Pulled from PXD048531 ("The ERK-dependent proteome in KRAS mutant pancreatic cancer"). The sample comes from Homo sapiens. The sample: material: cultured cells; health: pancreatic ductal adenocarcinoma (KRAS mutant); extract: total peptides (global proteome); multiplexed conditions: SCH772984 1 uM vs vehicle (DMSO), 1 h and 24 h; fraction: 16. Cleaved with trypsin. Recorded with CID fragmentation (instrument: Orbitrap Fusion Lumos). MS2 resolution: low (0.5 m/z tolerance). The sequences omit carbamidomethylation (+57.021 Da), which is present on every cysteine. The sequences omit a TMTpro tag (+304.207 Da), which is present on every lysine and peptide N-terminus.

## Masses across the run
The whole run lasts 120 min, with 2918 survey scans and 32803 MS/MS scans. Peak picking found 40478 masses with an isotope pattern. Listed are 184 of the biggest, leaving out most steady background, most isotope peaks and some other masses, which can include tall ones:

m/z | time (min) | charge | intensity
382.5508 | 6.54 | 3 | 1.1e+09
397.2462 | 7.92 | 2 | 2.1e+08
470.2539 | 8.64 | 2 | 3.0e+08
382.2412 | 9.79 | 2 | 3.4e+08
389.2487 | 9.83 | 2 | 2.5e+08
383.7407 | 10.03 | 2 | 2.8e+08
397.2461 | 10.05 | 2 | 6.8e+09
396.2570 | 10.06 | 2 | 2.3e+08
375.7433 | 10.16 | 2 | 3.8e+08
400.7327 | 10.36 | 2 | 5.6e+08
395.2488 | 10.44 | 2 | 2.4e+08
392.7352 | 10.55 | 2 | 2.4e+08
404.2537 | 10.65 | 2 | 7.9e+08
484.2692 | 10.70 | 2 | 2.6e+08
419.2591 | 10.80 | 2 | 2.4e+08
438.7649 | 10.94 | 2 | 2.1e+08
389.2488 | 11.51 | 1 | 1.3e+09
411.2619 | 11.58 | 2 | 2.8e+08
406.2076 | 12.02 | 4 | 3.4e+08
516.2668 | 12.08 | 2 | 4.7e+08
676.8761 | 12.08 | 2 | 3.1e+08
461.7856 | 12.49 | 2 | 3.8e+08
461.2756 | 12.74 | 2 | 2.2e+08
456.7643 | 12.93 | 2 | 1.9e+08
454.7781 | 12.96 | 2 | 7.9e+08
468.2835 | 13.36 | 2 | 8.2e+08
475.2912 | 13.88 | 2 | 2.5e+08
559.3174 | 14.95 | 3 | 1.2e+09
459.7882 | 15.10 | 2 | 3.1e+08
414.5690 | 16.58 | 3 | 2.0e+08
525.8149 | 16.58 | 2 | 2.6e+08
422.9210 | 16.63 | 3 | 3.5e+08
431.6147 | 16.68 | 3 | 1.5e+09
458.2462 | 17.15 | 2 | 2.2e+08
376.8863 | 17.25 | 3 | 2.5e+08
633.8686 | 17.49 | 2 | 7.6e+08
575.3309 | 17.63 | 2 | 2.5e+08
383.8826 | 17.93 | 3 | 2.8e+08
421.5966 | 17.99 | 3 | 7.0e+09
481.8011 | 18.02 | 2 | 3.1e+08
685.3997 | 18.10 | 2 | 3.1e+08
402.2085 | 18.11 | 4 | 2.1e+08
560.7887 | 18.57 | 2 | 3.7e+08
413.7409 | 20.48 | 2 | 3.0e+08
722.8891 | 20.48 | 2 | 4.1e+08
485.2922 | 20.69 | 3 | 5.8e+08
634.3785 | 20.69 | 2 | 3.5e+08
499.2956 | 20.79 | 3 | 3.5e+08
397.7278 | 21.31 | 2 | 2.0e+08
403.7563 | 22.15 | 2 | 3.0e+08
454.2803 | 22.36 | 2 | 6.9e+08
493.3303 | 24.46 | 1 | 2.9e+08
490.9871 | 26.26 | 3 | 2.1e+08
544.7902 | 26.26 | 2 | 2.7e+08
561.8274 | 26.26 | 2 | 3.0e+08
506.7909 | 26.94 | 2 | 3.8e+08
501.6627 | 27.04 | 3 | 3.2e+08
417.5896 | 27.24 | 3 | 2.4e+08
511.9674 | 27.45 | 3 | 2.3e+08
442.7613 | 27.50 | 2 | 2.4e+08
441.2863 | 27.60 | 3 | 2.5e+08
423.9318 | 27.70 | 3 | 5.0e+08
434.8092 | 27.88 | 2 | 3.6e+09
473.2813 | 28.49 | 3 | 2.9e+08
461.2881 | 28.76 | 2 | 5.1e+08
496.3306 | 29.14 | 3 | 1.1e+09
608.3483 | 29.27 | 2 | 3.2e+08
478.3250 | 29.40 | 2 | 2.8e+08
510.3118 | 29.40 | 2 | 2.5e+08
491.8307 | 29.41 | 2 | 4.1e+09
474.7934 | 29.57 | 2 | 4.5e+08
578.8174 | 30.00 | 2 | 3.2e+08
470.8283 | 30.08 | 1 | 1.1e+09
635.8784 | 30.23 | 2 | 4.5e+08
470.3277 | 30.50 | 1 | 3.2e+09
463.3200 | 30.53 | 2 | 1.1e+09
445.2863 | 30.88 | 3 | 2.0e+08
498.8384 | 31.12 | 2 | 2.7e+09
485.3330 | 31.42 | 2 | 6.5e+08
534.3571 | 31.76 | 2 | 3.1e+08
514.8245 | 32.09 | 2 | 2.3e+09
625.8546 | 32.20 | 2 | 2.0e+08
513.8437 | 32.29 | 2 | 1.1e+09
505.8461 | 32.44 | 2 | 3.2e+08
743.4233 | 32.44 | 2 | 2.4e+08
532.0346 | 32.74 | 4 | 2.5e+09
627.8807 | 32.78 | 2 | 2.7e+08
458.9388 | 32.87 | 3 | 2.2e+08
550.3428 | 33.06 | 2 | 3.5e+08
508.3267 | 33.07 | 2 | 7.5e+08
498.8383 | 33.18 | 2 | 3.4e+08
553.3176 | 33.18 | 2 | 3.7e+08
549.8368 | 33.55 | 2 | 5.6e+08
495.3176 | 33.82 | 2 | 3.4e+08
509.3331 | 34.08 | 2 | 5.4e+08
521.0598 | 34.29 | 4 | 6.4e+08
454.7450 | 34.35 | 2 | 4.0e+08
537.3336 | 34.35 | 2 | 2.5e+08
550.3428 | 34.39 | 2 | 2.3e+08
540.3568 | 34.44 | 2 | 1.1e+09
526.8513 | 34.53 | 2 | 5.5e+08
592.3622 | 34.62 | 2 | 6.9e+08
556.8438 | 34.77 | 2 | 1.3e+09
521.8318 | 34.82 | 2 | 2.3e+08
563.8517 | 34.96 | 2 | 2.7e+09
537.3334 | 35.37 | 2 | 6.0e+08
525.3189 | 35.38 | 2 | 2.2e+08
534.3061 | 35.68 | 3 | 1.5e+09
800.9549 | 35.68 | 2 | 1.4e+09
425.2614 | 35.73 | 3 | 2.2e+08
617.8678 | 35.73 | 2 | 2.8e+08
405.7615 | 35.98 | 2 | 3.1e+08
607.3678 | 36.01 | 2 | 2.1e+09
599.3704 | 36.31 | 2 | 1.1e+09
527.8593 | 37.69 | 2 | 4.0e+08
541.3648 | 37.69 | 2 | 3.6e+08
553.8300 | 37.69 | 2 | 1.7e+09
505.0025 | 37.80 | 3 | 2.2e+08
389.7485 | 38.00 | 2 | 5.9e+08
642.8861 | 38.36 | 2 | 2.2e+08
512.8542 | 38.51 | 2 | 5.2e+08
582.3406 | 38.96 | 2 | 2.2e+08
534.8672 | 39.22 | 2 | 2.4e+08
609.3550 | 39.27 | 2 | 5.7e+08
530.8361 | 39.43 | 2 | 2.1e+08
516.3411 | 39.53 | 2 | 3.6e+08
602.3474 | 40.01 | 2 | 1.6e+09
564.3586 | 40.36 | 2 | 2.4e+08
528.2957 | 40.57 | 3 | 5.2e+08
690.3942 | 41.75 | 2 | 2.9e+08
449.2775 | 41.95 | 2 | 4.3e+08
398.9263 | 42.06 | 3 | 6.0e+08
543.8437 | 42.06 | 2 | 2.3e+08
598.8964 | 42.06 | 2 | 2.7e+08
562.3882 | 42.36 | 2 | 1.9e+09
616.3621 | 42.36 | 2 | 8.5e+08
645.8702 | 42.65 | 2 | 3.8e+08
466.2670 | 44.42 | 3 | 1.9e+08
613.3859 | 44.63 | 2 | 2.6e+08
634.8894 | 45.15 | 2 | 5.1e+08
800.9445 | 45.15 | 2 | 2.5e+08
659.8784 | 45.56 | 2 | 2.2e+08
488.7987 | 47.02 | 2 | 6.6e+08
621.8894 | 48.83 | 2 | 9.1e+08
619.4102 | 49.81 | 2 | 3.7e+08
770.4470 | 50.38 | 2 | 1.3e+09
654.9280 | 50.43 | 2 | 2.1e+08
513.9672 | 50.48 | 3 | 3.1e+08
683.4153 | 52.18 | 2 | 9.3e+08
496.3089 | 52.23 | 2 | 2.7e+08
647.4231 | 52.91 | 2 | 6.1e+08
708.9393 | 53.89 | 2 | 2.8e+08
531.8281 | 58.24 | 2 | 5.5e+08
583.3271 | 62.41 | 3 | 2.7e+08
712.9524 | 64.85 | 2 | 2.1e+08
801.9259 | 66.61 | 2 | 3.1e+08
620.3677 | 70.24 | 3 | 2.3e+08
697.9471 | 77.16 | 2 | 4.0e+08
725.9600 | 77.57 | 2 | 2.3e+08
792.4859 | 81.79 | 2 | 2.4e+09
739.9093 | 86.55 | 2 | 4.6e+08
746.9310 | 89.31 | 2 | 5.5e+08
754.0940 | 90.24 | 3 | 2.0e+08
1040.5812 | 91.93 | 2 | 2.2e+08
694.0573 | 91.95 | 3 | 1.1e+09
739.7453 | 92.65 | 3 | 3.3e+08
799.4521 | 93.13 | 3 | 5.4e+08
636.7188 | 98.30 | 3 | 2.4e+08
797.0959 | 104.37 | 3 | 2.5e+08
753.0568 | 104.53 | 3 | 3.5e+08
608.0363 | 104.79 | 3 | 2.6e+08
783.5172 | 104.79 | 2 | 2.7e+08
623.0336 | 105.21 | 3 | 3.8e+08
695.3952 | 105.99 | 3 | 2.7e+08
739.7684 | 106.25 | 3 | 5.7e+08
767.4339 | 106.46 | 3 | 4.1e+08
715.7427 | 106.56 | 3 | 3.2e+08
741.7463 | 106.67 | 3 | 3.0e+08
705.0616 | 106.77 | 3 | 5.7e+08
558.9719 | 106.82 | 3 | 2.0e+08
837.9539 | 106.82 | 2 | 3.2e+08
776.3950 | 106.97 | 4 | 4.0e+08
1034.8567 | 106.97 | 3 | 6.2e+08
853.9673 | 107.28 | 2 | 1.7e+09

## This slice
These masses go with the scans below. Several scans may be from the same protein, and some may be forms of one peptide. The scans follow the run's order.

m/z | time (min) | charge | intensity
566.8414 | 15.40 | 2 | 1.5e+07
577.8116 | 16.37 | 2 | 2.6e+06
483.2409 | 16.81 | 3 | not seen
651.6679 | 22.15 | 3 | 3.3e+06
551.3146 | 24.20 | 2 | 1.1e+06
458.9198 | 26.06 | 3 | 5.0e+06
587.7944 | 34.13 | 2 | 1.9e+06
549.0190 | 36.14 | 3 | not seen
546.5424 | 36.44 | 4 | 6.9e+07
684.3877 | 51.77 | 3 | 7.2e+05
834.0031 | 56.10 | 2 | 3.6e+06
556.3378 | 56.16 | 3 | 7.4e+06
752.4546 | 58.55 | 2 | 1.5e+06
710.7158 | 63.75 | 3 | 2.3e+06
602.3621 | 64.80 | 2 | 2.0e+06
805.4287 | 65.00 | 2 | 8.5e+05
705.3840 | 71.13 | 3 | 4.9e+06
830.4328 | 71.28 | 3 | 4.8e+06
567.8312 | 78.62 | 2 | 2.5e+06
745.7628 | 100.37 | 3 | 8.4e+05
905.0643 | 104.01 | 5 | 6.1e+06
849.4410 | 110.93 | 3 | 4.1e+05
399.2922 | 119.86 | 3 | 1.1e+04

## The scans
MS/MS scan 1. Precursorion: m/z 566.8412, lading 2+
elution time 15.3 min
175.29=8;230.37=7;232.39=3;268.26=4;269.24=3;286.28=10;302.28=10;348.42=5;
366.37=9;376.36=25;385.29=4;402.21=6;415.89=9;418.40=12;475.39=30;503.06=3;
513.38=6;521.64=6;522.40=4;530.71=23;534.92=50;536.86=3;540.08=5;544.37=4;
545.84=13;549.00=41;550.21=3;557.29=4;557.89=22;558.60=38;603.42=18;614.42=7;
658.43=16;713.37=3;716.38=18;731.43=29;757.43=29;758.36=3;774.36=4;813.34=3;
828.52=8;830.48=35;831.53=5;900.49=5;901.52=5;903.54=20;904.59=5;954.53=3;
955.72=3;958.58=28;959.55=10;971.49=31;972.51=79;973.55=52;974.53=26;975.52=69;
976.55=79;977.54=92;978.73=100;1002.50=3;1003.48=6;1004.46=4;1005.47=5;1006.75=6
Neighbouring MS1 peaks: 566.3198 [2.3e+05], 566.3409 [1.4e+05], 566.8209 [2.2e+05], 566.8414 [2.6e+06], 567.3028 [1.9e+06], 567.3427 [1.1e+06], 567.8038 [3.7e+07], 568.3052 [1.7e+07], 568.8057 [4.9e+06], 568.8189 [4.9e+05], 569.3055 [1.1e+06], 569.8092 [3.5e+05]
Match: AVQQVQR
Conf.: 99%
Fragment annotation: 175.29: y1 | 286.28: y2-NH3 | 348.42: a1 | 376.36: b1 | 385.29: y3-NH3 | 402.21: y3 | 475.39: b2 | 513.38: y4-NH3 | 557.89: precursor-H2O++ | 603.42: b3 | 658.43: y5 | 713.37: b4-H2O | 731.43: b4 | 757.43: y6 | 758.36: y6 isotope | 830.48: b5 | 831.53: b5 isotope | 958.58: b6 | 959.55: b6 isotope

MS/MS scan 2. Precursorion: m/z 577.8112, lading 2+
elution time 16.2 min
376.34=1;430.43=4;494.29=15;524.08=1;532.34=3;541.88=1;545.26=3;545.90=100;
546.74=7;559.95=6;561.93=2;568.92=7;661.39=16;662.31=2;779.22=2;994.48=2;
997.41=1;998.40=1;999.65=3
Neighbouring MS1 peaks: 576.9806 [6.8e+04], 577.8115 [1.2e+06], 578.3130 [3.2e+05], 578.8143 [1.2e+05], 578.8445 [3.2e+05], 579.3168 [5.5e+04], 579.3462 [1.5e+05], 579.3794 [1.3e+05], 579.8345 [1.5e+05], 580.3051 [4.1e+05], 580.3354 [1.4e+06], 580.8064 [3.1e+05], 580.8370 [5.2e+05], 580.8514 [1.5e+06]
Match: AAVDAM(ox)TR
Conf.: 90%
Fragment annotation: 376.34: b1 | 494.29: y4 | 568.92: precursor-H2O++ | 661.39: b4 | 662.31: b4 isotope

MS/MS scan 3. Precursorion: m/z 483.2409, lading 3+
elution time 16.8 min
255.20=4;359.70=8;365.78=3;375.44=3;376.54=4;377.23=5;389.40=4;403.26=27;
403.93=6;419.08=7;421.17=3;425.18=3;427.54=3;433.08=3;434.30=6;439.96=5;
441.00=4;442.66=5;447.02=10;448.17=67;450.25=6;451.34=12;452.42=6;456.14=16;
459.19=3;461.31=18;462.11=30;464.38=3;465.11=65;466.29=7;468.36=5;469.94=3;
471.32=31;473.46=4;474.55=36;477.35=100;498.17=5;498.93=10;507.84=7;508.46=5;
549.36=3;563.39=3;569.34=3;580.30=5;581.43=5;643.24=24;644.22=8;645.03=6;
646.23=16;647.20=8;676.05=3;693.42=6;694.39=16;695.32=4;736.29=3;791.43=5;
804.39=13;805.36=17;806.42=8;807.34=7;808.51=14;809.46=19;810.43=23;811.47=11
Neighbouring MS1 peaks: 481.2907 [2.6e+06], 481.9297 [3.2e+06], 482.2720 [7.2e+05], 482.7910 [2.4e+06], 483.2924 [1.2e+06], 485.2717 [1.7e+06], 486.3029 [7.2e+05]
Match: EM(ox)HSPGQWR
Conf.: 85%
Close rivals: something else (15%)
Fragment annotation: 359.70: b3++ | 365.78: y6++ | 403.26: b4++ | 471.32: y3-H2O or b6-H2O++ | 477.35: precursor-H2O+++ | 498.93: y8-H2O++ | 507.84: y8++ | 581.43: b2 | 643.24: y5 | 644.22: y5 isotope | 805.36: b4 | 806.42: b4 isotope

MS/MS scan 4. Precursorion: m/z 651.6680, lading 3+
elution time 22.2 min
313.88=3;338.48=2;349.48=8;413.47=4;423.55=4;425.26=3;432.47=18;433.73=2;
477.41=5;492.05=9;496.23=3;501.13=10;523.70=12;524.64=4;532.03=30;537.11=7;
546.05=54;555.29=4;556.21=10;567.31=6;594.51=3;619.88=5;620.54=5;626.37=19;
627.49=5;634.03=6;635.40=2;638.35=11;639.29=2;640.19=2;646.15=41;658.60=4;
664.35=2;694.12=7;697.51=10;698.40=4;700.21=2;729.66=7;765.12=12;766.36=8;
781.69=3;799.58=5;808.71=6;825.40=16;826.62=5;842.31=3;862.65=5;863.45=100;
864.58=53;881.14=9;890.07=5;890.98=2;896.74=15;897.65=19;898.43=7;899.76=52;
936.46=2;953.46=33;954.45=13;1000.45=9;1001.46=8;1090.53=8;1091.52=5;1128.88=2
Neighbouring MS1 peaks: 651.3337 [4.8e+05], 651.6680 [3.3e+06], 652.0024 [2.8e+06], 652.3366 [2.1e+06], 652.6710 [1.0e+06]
Match: SYAAQQHPQAAASYR
Conf.: 99%
Fragment annotation: 425.26: y3 | 432.47: y8++ | 496.23: y4 | 501.13: y9++ | 546.05: b7++ | 555.29: b2 | 556.21: y10-NH3++ or y10-H2O++ | 567.31: y5 | 626.37: b3 | 627.49: b3 isotope | 638.35: y6 | 639.29: y6 isotope | 664.35: y12++ | 697.51: b4 | 698.40: b4 isotope | 765.12: b12++ | 825.40: b5 | 863.45: y8 | 864.58: y8 isotope | 881.14: b14-H2O++ | 890.07: b14++ | 936.46: b6-NH3 | 953.46: b6 | 954.45: b6 isotope | 1000.45: y9 | 1090.53: b7 | 1091.52: b7 isotope

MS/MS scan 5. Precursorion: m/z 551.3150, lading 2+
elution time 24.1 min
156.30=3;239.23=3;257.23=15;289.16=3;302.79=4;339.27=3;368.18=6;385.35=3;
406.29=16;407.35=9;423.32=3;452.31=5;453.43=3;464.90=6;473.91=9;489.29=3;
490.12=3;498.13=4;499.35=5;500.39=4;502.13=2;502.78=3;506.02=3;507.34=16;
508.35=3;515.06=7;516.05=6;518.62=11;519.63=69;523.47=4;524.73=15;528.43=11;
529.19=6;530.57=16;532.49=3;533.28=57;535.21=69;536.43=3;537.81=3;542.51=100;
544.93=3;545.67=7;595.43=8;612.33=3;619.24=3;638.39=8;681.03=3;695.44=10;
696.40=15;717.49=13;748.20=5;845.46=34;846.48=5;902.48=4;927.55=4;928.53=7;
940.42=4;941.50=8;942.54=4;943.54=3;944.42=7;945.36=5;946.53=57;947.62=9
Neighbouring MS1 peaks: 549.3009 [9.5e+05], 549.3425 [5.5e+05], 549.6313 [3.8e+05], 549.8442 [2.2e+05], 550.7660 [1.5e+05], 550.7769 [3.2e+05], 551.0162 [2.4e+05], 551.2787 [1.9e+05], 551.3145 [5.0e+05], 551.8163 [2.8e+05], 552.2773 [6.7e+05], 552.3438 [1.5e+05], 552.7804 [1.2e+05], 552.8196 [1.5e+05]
Match: TTPLQTH
Conf.: 99%
Fragment annotation: 239.23: y2-H2O | 257.23: y2 | 368.18: y3-NH3 | 385.35: y3 | 406.29: b1 | 489.29: b2-H2O | 507.34: b2 | 508.35: b2 isotope | 542.51: precursor-H2O++ | 595.43: y5 | 696.40: y6 | 717.49: b4 | 845.46: b5 | 846.48: b5 isotope | 928.53: b6-H2O | 946.53: b6 | 947.62: b6 isotope

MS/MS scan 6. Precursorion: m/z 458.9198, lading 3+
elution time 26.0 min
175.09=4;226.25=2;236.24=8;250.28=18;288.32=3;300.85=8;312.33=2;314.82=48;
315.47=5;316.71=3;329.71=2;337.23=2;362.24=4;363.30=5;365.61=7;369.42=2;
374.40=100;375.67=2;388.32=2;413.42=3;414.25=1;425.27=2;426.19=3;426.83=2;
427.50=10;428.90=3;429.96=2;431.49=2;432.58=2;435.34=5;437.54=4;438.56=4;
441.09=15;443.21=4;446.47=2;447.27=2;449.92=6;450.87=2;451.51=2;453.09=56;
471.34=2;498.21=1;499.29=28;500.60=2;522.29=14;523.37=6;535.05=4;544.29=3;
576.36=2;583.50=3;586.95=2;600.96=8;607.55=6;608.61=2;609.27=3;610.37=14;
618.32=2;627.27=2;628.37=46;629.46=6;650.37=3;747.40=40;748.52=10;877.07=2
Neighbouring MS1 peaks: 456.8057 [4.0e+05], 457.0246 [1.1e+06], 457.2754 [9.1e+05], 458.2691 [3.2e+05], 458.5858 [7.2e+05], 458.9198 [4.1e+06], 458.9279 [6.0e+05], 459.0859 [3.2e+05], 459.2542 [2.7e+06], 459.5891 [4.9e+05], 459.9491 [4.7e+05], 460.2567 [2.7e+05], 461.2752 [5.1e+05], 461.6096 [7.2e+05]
Match: GHEPQSFIR
Conf.: 99%
Fragment annotation: 175.09: y1 | 250.28: b2++ | 288.32: y2 | 314.82: b3++ | 362.24: b1 | 363.30: b4++ | 374.40: y6++ | 427.50: b5++ | 435.34: y3 | 453.09: precursor-H2O+++ | 499.29: b2 | 522.29: y4 | 523.37: y4 isotope | 544.29: b7++ | 600.96: b8++ | 610.37: b3-H2O | 628.37: b3 | 629.46: b3 isotope | 650.37: y5 | 747.40: y6 | 748.52: y6 isotope

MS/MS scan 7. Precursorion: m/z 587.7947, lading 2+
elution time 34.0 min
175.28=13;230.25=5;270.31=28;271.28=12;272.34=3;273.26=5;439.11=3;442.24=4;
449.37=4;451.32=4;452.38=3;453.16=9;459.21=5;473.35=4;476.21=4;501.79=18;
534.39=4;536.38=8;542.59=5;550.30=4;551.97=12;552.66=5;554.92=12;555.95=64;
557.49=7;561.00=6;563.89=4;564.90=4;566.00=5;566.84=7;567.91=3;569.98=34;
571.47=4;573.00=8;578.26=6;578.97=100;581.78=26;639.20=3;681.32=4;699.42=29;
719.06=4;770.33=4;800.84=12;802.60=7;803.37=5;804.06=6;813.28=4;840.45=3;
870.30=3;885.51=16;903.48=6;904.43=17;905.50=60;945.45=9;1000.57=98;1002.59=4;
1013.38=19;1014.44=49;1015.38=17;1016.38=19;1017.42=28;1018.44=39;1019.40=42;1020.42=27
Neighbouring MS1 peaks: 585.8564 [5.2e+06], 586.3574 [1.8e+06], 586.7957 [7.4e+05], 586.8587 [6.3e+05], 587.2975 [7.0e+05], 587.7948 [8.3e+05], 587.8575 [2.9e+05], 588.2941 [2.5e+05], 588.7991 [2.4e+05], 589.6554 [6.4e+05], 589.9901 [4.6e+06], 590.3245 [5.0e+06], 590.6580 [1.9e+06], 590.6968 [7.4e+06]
Match: GSSYWDR
Conf.: 99%
Fragment annotation: 175.28: y1 | 273.26: y2-NH3 | 449.37: b2 | 459.21: y3-NH3 | 476.21: y3 | 536.38: b3 | 578.97: precursor-H2O++ | 681.32: b4-H2O | 699.42: b4 | 813.28: y6 | 885.51: b5 | 1000.57: b6

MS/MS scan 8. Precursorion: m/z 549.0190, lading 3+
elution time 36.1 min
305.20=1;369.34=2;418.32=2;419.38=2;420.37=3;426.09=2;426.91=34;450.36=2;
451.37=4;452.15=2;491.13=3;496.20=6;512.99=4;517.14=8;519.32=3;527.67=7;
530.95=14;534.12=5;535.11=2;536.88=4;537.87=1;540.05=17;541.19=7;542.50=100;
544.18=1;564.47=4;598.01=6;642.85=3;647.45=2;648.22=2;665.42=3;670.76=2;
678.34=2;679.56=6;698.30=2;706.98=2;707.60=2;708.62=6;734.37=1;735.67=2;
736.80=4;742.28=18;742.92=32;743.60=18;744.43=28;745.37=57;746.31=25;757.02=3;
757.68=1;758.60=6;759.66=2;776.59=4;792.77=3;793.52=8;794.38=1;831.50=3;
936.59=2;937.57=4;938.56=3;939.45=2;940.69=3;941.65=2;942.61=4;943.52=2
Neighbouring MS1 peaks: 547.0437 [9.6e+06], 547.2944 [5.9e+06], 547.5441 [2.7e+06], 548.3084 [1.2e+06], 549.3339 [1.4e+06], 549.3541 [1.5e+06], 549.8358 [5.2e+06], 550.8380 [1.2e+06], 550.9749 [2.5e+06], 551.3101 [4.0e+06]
Match: KGGETIK
Conf.: 80%
Close rivals: KGGETLK (5%)
Leucine and isoleucine cannot be told apart here.
Fragment annotation, taking the likeliest candidate: 451.37: y1 | 564.47: y2 | 598.01: b6++ | 665.42: y3

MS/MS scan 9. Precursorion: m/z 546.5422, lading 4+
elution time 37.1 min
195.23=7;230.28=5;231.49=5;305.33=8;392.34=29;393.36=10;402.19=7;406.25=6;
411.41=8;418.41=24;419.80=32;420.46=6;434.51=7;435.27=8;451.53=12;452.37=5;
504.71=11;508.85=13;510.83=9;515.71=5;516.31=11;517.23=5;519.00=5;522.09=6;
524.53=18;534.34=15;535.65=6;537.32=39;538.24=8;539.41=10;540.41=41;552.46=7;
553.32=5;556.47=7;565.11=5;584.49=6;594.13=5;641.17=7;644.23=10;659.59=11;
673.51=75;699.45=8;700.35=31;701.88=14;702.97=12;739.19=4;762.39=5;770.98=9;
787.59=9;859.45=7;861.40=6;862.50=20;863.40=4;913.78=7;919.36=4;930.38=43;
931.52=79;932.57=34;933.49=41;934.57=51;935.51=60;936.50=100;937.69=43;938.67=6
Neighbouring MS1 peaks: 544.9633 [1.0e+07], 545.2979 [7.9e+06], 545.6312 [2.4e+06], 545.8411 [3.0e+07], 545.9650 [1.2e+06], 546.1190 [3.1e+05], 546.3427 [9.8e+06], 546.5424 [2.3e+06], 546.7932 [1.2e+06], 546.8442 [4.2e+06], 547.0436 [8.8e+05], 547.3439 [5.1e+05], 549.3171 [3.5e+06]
Match: no reliable match

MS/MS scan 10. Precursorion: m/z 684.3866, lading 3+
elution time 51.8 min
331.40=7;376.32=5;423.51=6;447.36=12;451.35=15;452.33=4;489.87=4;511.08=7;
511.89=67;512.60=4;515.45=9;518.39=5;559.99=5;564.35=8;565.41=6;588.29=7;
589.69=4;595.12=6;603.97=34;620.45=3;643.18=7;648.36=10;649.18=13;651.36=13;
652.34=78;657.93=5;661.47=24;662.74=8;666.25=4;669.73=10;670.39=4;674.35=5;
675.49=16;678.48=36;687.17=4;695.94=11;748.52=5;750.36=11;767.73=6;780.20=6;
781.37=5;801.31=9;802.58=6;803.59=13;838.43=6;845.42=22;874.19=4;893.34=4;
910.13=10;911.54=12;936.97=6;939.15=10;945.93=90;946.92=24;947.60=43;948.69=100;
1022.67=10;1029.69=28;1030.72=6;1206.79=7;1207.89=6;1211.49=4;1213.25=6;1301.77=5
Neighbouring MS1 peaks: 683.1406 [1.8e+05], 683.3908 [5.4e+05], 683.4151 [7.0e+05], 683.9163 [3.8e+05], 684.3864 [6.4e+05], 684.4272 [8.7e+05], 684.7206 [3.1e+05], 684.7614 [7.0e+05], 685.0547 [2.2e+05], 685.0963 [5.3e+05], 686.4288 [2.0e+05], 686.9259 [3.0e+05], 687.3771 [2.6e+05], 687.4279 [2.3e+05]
Match: AAAMTPPEEELKR
Conf.: 90%
Fragment annotation: 376.32: b1 | 447.36: b2 | 489.87: y5++ | 511.89: y10+++ | 518.39: b3 | 649.18: b4 | 651.36: y8++ | 666.25: b10++ | 678.48: precursor-H2O+++ | 750.36: b5 | 838.43: y12++ | 939.15: b12++ | 1301.77: y8

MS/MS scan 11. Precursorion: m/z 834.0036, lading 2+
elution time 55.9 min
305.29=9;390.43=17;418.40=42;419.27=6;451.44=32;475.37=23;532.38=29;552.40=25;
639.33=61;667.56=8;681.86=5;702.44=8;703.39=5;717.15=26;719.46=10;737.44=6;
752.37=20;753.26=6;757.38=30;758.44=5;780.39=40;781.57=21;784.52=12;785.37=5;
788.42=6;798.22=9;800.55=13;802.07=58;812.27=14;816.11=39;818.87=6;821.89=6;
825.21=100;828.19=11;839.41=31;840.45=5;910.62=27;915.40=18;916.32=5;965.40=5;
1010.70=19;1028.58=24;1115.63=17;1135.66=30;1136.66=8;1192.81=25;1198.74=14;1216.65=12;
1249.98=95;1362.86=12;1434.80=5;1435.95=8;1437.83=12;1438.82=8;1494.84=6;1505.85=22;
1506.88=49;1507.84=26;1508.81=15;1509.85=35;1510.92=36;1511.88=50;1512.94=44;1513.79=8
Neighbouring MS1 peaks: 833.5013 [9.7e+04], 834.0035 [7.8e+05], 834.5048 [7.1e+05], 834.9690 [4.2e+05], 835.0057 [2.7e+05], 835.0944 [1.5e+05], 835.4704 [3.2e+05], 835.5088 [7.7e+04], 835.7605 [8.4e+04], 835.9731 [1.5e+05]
Match: LGGPQASLSTK
Conf.: 99%
Fragment annotation: 390.43: a1 | 418.40: b1 | 419.27: b1 isotope | 451.44: y1 | 475.37: b2 | 532.38: b3 | 552.40: y2 | 639.33: y3 | 752.37: y4 | 753.26: y4 isotope | 757.38: b5 | 758.44: b5 isotope | 800.55: a6 | 825.21: precursor-H2O++ | 839.41: y5 | 840.45: y5 isotope | 910.62: y6 | 915.40: b7 | 916.32: b7 isotope | 1010.70: b8-H2O | 1028.58: b8 | 1115.63: b9 | 1135.66: y8 | 1136.66: y8 isotope | 1192.81: y9 | 1198.74: b10-H2O | 1216.65: b10 | 1249.98: y10

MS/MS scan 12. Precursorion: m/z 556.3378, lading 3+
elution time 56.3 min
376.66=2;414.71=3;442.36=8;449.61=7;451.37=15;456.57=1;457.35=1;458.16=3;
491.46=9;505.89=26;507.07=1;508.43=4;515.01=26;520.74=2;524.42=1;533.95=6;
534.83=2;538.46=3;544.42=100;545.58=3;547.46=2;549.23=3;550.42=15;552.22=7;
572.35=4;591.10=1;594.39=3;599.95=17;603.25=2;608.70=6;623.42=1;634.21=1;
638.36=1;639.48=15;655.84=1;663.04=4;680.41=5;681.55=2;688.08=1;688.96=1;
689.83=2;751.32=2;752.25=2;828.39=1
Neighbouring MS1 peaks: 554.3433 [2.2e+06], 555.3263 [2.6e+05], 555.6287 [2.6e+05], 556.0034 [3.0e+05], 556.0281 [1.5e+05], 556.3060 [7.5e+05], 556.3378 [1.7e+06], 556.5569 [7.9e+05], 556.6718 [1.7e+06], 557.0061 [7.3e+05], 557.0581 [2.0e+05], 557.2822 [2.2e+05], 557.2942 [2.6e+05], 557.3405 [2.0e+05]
Match: LGGPQASLSTK
Conf.: 90%
Fragment annotation: 451.37: y1 | 505.89: b8-H2O++ | 515.01: b8++ | 550.42: precursor-H2O+++ | 599.95: b10-H2O++ | 639.48: y3

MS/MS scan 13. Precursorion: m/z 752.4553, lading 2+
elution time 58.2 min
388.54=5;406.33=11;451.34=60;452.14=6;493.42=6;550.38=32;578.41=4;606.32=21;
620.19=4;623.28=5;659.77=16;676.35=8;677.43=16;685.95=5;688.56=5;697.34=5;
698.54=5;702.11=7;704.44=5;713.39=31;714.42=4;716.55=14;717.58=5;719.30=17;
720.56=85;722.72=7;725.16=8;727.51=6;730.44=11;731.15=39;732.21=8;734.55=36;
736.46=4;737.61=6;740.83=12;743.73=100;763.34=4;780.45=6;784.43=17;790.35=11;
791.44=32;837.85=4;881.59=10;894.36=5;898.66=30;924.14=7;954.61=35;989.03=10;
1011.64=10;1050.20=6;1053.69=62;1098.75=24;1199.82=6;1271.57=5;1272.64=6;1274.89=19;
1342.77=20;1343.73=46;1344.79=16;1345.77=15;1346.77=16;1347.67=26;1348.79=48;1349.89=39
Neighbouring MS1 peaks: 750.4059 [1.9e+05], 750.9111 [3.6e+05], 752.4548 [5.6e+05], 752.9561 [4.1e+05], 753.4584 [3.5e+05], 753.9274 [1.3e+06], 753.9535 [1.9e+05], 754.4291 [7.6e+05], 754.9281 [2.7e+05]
Match: TSLNAYVK
Conf.: 99%
Fragment annotation: 406.33: b1 | 451.34: y1 | 493.42: b2 | 550.38: y2 | 578.41: a3 | 606.32: b3 | 713.39: y3 | 714.42: y3 isotope | 720.56: b4 | 743.73: precursor-H2O++ | 784.43: y4 | 791.44: b5 | 881.59: y5-NH3 | 898.66: y5 | 954.61: b6 | 1011.64: y6 | 1053.69: b7 | 1098.75: y7

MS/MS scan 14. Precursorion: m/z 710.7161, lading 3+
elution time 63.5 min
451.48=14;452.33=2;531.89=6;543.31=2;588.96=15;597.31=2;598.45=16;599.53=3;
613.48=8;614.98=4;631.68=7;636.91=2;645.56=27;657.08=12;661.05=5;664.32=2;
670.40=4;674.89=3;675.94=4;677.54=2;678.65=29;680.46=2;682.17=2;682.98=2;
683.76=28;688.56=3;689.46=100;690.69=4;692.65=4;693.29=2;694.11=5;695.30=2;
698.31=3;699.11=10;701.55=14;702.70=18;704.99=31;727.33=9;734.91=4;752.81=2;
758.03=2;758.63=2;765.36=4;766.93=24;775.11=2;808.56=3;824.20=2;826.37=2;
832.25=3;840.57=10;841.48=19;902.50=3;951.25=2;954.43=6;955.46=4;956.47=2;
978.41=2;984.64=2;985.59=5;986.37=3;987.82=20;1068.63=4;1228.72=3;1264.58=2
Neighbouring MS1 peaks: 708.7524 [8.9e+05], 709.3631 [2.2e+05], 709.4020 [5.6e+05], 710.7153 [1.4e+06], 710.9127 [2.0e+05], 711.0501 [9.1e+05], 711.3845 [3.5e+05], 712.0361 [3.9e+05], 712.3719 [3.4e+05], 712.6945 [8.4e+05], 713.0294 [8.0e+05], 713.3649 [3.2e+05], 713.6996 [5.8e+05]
Match: VM(ox)ITHCNLNEFK
Conf.: 99%
Fragment annotation: 451.48: y1 | 452.33: y1 isotope | 531.89: b6++ | 588.96: b7++ | 598.45: y2 | 599.53: y2 isotope | 614.98: y7++ | 645.56: b8++ | 664.32: b3 | 683.76: y8++ | 702.70: b9++ | 704.99: precursor-H2O+++ | 727.33: y3 | 765.36: b4 | 766.93: b10++ | 840.57: b11++ | 841.48: y4 | 902.50: b5 | 954.43: y5 | 955.46: y5 isotope | 1068.63: y6 | 1228.72: y7

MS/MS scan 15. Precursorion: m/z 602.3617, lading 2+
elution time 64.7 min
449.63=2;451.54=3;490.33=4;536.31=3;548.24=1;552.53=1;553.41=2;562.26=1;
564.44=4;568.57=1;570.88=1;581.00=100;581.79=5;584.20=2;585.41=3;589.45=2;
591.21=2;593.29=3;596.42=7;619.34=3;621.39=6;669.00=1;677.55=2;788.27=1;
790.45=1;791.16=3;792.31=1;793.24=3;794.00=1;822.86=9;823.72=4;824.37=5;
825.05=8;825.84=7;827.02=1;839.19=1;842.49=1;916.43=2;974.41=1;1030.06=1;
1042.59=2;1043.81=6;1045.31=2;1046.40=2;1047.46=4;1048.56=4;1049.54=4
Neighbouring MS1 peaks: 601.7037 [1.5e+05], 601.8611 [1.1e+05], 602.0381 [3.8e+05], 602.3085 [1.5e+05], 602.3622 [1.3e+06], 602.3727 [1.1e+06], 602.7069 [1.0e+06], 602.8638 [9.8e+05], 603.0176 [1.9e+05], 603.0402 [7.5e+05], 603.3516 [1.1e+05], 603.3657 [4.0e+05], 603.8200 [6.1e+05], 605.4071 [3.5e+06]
Match: GWAPTVLR
Conf.: 90%
Fragment annotation: 585.41: y5 | 619.34: b3 | 824.37: y7-H2O | 916.43: b6

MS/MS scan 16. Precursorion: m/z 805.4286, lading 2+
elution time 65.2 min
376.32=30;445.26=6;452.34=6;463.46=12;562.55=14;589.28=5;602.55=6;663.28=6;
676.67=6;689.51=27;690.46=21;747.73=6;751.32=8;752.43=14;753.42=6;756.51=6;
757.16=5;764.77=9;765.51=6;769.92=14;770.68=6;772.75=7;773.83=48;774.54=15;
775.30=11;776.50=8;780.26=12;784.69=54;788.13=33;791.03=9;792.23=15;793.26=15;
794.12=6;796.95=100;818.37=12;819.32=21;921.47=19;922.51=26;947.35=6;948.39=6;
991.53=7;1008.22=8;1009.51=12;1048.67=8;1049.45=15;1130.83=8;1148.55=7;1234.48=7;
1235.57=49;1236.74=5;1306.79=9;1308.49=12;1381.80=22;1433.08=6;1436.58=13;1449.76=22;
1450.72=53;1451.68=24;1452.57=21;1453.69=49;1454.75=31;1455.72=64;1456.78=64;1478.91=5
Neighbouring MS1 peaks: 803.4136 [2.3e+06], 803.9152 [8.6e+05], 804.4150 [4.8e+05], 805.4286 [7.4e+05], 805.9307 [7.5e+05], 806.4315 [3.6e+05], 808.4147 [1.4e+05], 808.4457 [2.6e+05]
Match: ASVTEESWLGAR
Conf.: 99%
Fragment annotation: 376.32: b1 | 445.26: b2-H2O | 463.46: b2 | 562.55: b3 | 602.55: y5 | 663.28: b4 | 689.51: y6 | 774.54: b5-H2O | 792.23: b5 | 818.37: y7 | 921.47: b6 | 947.35: y8 | 991.53: b7-NH3 | 1048.67: y9 | 1234.48: y11

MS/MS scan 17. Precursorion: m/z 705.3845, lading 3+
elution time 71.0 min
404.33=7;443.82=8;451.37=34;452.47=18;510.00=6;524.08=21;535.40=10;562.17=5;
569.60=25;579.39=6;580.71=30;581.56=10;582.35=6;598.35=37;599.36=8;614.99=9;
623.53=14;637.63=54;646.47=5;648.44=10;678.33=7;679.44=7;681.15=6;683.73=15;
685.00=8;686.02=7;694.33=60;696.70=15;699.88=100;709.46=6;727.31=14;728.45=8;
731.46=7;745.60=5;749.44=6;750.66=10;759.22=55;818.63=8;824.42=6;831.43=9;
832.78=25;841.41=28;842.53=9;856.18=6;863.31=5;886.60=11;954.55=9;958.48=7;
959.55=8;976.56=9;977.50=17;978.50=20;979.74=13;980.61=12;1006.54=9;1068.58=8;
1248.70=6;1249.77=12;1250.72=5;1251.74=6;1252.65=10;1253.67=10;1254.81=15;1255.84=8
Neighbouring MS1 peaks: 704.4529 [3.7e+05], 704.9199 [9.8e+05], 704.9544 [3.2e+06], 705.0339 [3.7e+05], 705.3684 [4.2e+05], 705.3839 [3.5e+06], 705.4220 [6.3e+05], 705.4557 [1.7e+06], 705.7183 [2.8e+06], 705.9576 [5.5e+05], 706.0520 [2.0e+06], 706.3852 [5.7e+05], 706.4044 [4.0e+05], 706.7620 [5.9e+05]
Against scan 14, the neutral mass is about 15.99 Da lighter. The peaks in common include scan 14's y1, y2, y3, y4, y5, y6, y7++ and y8++. Moved by the same mass, divided by the ion's charge: that scan's b3 to 648.44, b4 to 749.44, b5 to 886.60, b6++ to 524.08, b7++ to 580.71.
Match: VMITHCNLNEFK
Conf.: 99%
Fragment annotation: 404.33: b1 | 443.82: b5++ | 451.37: y1 | 524.08: b6++ | 535.40: b2 | 580.71: b7++ | 598.35: y2 | 599.36: y2 isotope | 614.99: y7++ | 637.63: b8++ | 648.44: b3 | 683.73: y8++ | 694.33: b9++ | 709.46: y3-H2O | 727.31: y3 | 728.45: y3 isotope | 731.46: b4-H2O | 749.44: b4 | 759.22: b10++ | 824.42: y4-NH3 | 832.78: b11++ | 841.41: y4 | 842.53: y4 isotope | 856.18: y11++ | 886.60: b5 | 954.55: y5 | 1068.58: y6

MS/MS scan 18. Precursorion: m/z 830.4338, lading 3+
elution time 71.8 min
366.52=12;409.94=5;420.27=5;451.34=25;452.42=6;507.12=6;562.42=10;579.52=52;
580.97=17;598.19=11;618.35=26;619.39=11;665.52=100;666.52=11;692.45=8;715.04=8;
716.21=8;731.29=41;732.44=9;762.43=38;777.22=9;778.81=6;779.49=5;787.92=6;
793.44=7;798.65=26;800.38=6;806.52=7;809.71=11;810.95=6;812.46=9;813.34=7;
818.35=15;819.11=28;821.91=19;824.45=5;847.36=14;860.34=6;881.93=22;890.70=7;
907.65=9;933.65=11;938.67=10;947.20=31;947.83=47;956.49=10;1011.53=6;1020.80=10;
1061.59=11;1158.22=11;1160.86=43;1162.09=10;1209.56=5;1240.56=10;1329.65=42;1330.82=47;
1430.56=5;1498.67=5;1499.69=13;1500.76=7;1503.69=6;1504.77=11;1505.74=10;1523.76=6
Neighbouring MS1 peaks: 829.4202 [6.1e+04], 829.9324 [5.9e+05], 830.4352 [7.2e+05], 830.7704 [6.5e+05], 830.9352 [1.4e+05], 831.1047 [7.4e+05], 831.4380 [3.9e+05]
Match: SIIISDQVPSDQDAHQYLR
Conf.: 99%
Fragment annotation: 366.52: b4++ | 451.34: y3 | 452.42: y3 isotope | 562.42: y4-NH3 | 579.52: y4 | 580.97: b8++ or y15-H2O+++ | 618.35: b3 | 619.39: b3 isotope | 665.52: y11++ | 715.04: y12++ | 716.21: y5 | 731.29: b4 | 732.44: b4 isotope | 778.81: y13++ | 818.35: b5 | 933.65: b6 | 947.20: b15-H2O++ | 956.49: b15++ | 1061.59: b7 | 1158.22: b18++ | 1160.86: b8 | 1329.65: y11

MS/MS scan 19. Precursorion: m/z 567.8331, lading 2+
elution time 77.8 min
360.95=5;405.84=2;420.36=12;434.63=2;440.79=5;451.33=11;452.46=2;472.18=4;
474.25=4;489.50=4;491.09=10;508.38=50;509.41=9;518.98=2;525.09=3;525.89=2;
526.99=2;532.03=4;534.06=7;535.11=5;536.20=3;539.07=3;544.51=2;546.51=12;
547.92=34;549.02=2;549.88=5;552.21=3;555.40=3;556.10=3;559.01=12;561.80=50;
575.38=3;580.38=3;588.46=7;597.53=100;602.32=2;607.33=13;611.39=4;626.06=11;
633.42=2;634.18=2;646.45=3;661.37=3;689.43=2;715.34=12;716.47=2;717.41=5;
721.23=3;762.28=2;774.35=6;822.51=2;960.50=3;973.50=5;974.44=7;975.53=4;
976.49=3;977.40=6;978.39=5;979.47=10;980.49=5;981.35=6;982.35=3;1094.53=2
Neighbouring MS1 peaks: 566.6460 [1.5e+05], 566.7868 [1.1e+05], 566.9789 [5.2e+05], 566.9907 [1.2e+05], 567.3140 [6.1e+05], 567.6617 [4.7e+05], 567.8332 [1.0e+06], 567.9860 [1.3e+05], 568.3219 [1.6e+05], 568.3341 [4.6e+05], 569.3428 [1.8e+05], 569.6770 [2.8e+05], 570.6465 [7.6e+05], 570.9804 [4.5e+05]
Match: DLLAGWR
Conf.: 90%
Fragment annotation: 420.36: b1 | 472.18: y4-NH3 | 559.01: precursor-H2O++ | 602.32: y5 | 646.45: b3 | 715.34: y6 | 716.47: y6 isotope | 717.41: b4 | 774.35: b5 | 960.50: b6

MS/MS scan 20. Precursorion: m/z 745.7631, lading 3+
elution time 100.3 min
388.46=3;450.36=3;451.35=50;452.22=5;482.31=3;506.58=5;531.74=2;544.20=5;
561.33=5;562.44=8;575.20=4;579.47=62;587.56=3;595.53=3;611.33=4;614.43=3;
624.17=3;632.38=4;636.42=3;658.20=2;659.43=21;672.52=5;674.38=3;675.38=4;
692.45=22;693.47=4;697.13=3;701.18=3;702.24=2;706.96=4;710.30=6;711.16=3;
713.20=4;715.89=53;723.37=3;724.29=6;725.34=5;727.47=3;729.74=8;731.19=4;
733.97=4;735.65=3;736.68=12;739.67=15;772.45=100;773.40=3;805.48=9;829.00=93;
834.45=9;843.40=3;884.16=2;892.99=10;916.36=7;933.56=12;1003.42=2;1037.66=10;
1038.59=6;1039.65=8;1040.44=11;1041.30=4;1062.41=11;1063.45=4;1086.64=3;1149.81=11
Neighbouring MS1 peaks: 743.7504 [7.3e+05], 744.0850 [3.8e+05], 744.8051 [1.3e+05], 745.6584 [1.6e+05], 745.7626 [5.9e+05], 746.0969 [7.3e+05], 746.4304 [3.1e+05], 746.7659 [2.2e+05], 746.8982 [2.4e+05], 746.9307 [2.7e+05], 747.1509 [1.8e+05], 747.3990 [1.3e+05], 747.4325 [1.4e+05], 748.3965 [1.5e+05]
Match: DGEEVVESPALLLQK
Conf.: 99%
Fragment annotation: 451.35: y1 | 452.22: y1 isotope | 562.44: y2-NH3 | 579.47: y2 | 587.56: y8++ | 659.43: b10++ | 692.45: y3 | 693.47: y3 isotope | 715.89: b11++ | 772.45: b12++ | 805.48: y4 | 829.00: b13++ | 834.45: b5 | 892.99: b14++ | 933.56: b6 | 1062.41: b7 | 1063.45: b7 isotope | 1086.64: y7 | 1149.81: b8

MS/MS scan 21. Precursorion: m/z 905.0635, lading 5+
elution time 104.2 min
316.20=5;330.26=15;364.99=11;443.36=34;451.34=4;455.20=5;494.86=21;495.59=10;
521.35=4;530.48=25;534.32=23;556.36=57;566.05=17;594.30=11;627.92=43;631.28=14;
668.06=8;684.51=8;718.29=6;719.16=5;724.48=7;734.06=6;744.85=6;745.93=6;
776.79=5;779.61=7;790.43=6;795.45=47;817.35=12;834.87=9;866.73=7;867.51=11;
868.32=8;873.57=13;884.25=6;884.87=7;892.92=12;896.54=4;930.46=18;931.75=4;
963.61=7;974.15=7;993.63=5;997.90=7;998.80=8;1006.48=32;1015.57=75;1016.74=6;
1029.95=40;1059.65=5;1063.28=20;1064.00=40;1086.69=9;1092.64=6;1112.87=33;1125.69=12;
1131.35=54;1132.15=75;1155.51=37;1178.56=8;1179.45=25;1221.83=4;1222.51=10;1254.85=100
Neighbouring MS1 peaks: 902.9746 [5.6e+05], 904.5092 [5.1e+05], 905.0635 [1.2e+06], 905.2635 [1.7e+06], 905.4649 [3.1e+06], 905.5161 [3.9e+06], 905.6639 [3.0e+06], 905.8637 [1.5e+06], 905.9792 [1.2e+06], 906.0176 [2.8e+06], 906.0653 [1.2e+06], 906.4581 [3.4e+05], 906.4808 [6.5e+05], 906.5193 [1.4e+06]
Match: unknown

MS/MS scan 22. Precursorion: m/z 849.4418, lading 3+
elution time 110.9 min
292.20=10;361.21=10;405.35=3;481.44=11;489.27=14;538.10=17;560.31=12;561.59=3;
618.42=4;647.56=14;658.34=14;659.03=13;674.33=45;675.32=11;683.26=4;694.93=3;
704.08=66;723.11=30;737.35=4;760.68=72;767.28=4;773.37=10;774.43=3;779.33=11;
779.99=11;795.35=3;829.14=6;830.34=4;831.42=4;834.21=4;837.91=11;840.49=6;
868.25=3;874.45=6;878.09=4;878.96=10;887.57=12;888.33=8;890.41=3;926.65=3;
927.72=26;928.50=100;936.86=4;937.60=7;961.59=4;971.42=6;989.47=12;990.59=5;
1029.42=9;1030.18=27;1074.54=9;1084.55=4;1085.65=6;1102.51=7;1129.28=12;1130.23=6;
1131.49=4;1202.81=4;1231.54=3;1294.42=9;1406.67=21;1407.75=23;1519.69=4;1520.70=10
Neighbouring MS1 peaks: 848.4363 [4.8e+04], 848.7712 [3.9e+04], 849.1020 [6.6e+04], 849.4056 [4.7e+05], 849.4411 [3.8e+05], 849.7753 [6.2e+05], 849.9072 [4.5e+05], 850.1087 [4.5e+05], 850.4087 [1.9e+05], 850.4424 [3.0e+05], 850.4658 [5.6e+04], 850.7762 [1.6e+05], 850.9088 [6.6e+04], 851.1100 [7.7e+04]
Match: MDPLEAIQLELDTVNAQADR
Conf.: 99%
Fragment annotation: 361.21: y3 | 481.44: b6++ | 489.27: y4 | 560.31: y5 | 658.34: b9++ | 674.33: y6 | 675.32: y6 isotope | 723.11: b10++ | 737.35: y13++ | 773.37: y7 | 774.43: y7 isotope | 779.33: b11++ | 829.14: y15++ | 874.45: y8 | 878.96: b13-H2O++ or b13-NH3++ | 887.57: b13++ | 890.41: b5 | 961.59: b6 | 971.42: y9-H2O | 989.47: y9 | 990.59: y9 isotope | 1029.42: b16++ | 1074.54: b7 | 1102.51: y10 | 1129.28: b18++ | 1231.54: y11

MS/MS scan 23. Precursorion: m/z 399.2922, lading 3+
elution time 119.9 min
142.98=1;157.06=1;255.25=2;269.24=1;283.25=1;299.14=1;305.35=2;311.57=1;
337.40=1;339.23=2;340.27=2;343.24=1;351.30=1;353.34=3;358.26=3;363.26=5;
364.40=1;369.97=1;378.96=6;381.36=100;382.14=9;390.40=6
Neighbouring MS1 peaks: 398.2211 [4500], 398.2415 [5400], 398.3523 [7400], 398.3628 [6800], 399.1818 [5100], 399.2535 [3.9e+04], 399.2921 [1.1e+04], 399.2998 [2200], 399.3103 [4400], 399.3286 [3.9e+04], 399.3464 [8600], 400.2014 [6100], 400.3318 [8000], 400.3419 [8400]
Match: none found

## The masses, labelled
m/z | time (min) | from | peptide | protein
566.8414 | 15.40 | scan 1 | AVQQVQR | POMP
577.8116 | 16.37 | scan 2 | AAVDAM(ox)TR | DECR2
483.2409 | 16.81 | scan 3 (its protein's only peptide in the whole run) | EM(ox)HSPGQWR | DXO (rests on one peptide)
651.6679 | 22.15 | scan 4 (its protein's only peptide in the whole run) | SYAAQQHPQAAASYR | RBM14 (rests on one peptide)
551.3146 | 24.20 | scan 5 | TTPLQTH | TSPYL1
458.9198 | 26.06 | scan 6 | GHEPQSFIR | TSPYL1
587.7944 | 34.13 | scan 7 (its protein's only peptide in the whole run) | GSSYWDR | MIEF1 (rests on one peptide)
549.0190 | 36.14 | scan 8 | KGGETIK (I or L uncertain) | FUBP1 (or a close relative)
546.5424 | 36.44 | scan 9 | not assigned | -
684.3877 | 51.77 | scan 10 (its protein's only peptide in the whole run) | AAAMTPPEEELKR | RAB3GAP1 (rests on one peptide)
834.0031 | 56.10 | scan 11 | LGGPQASLSTK | DECR2
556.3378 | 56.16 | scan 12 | LGGPQASLSTK | DECR2
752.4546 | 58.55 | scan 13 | TSLNAYVK | TARBP1
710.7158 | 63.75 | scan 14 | VM(ox)ITHCNLNEFK | GALNT7
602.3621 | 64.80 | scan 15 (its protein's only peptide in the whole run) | GWAPTVLR | SLC25A40 (rests on one peptide)
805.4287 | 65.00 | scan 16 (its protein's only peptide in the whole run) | ASVTEESWLGAR | NFATC1 (rests on one peptide)
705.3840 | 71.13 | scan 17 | VMITHCNLNEFK | GALNT7
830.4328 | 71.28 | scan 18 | SIIISDQVPSDQDAHQYLR | TSPYL1
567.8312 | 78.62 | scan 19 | DLLAGWR | TARBP1
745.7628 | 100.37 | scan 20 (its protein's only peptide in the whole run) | DGEEVVESPALLLQK | OBSL1 (rests on one peptide)
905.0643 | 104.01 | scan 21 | not assigned | -
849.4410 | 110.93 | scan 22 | MDPLEAIQLELDTVNAQADR | TSPYL1
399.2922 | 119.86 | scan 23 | not assigned | -

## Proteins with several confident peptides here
- Scans 2, 11 and 12: 2 peptides of Peroxisomal 2,4-dienoyl-CoA reductase [(3E)-enoyl-CoA-producing] (DECR2, Q9NUI1). These scans cover residues 183-190 and 220-230 of its 292 residues.
- Scans 5, 6, 18 and 22: 4 peptides of Testis-specific Y-encoded-like protein 1 (TSPYL1, Q9H0U9). These scans cover residues 10-35, 229-248 and 360-368 of its 437 residues.
- Scans 13 and 19: 2 peptides of tRNA (guanosine(18)-2'-O)-methyltransferase TARBP1 (TARBP1, Q13395). These scans cover residues 127-133 and 600-607 of its 1621 residues.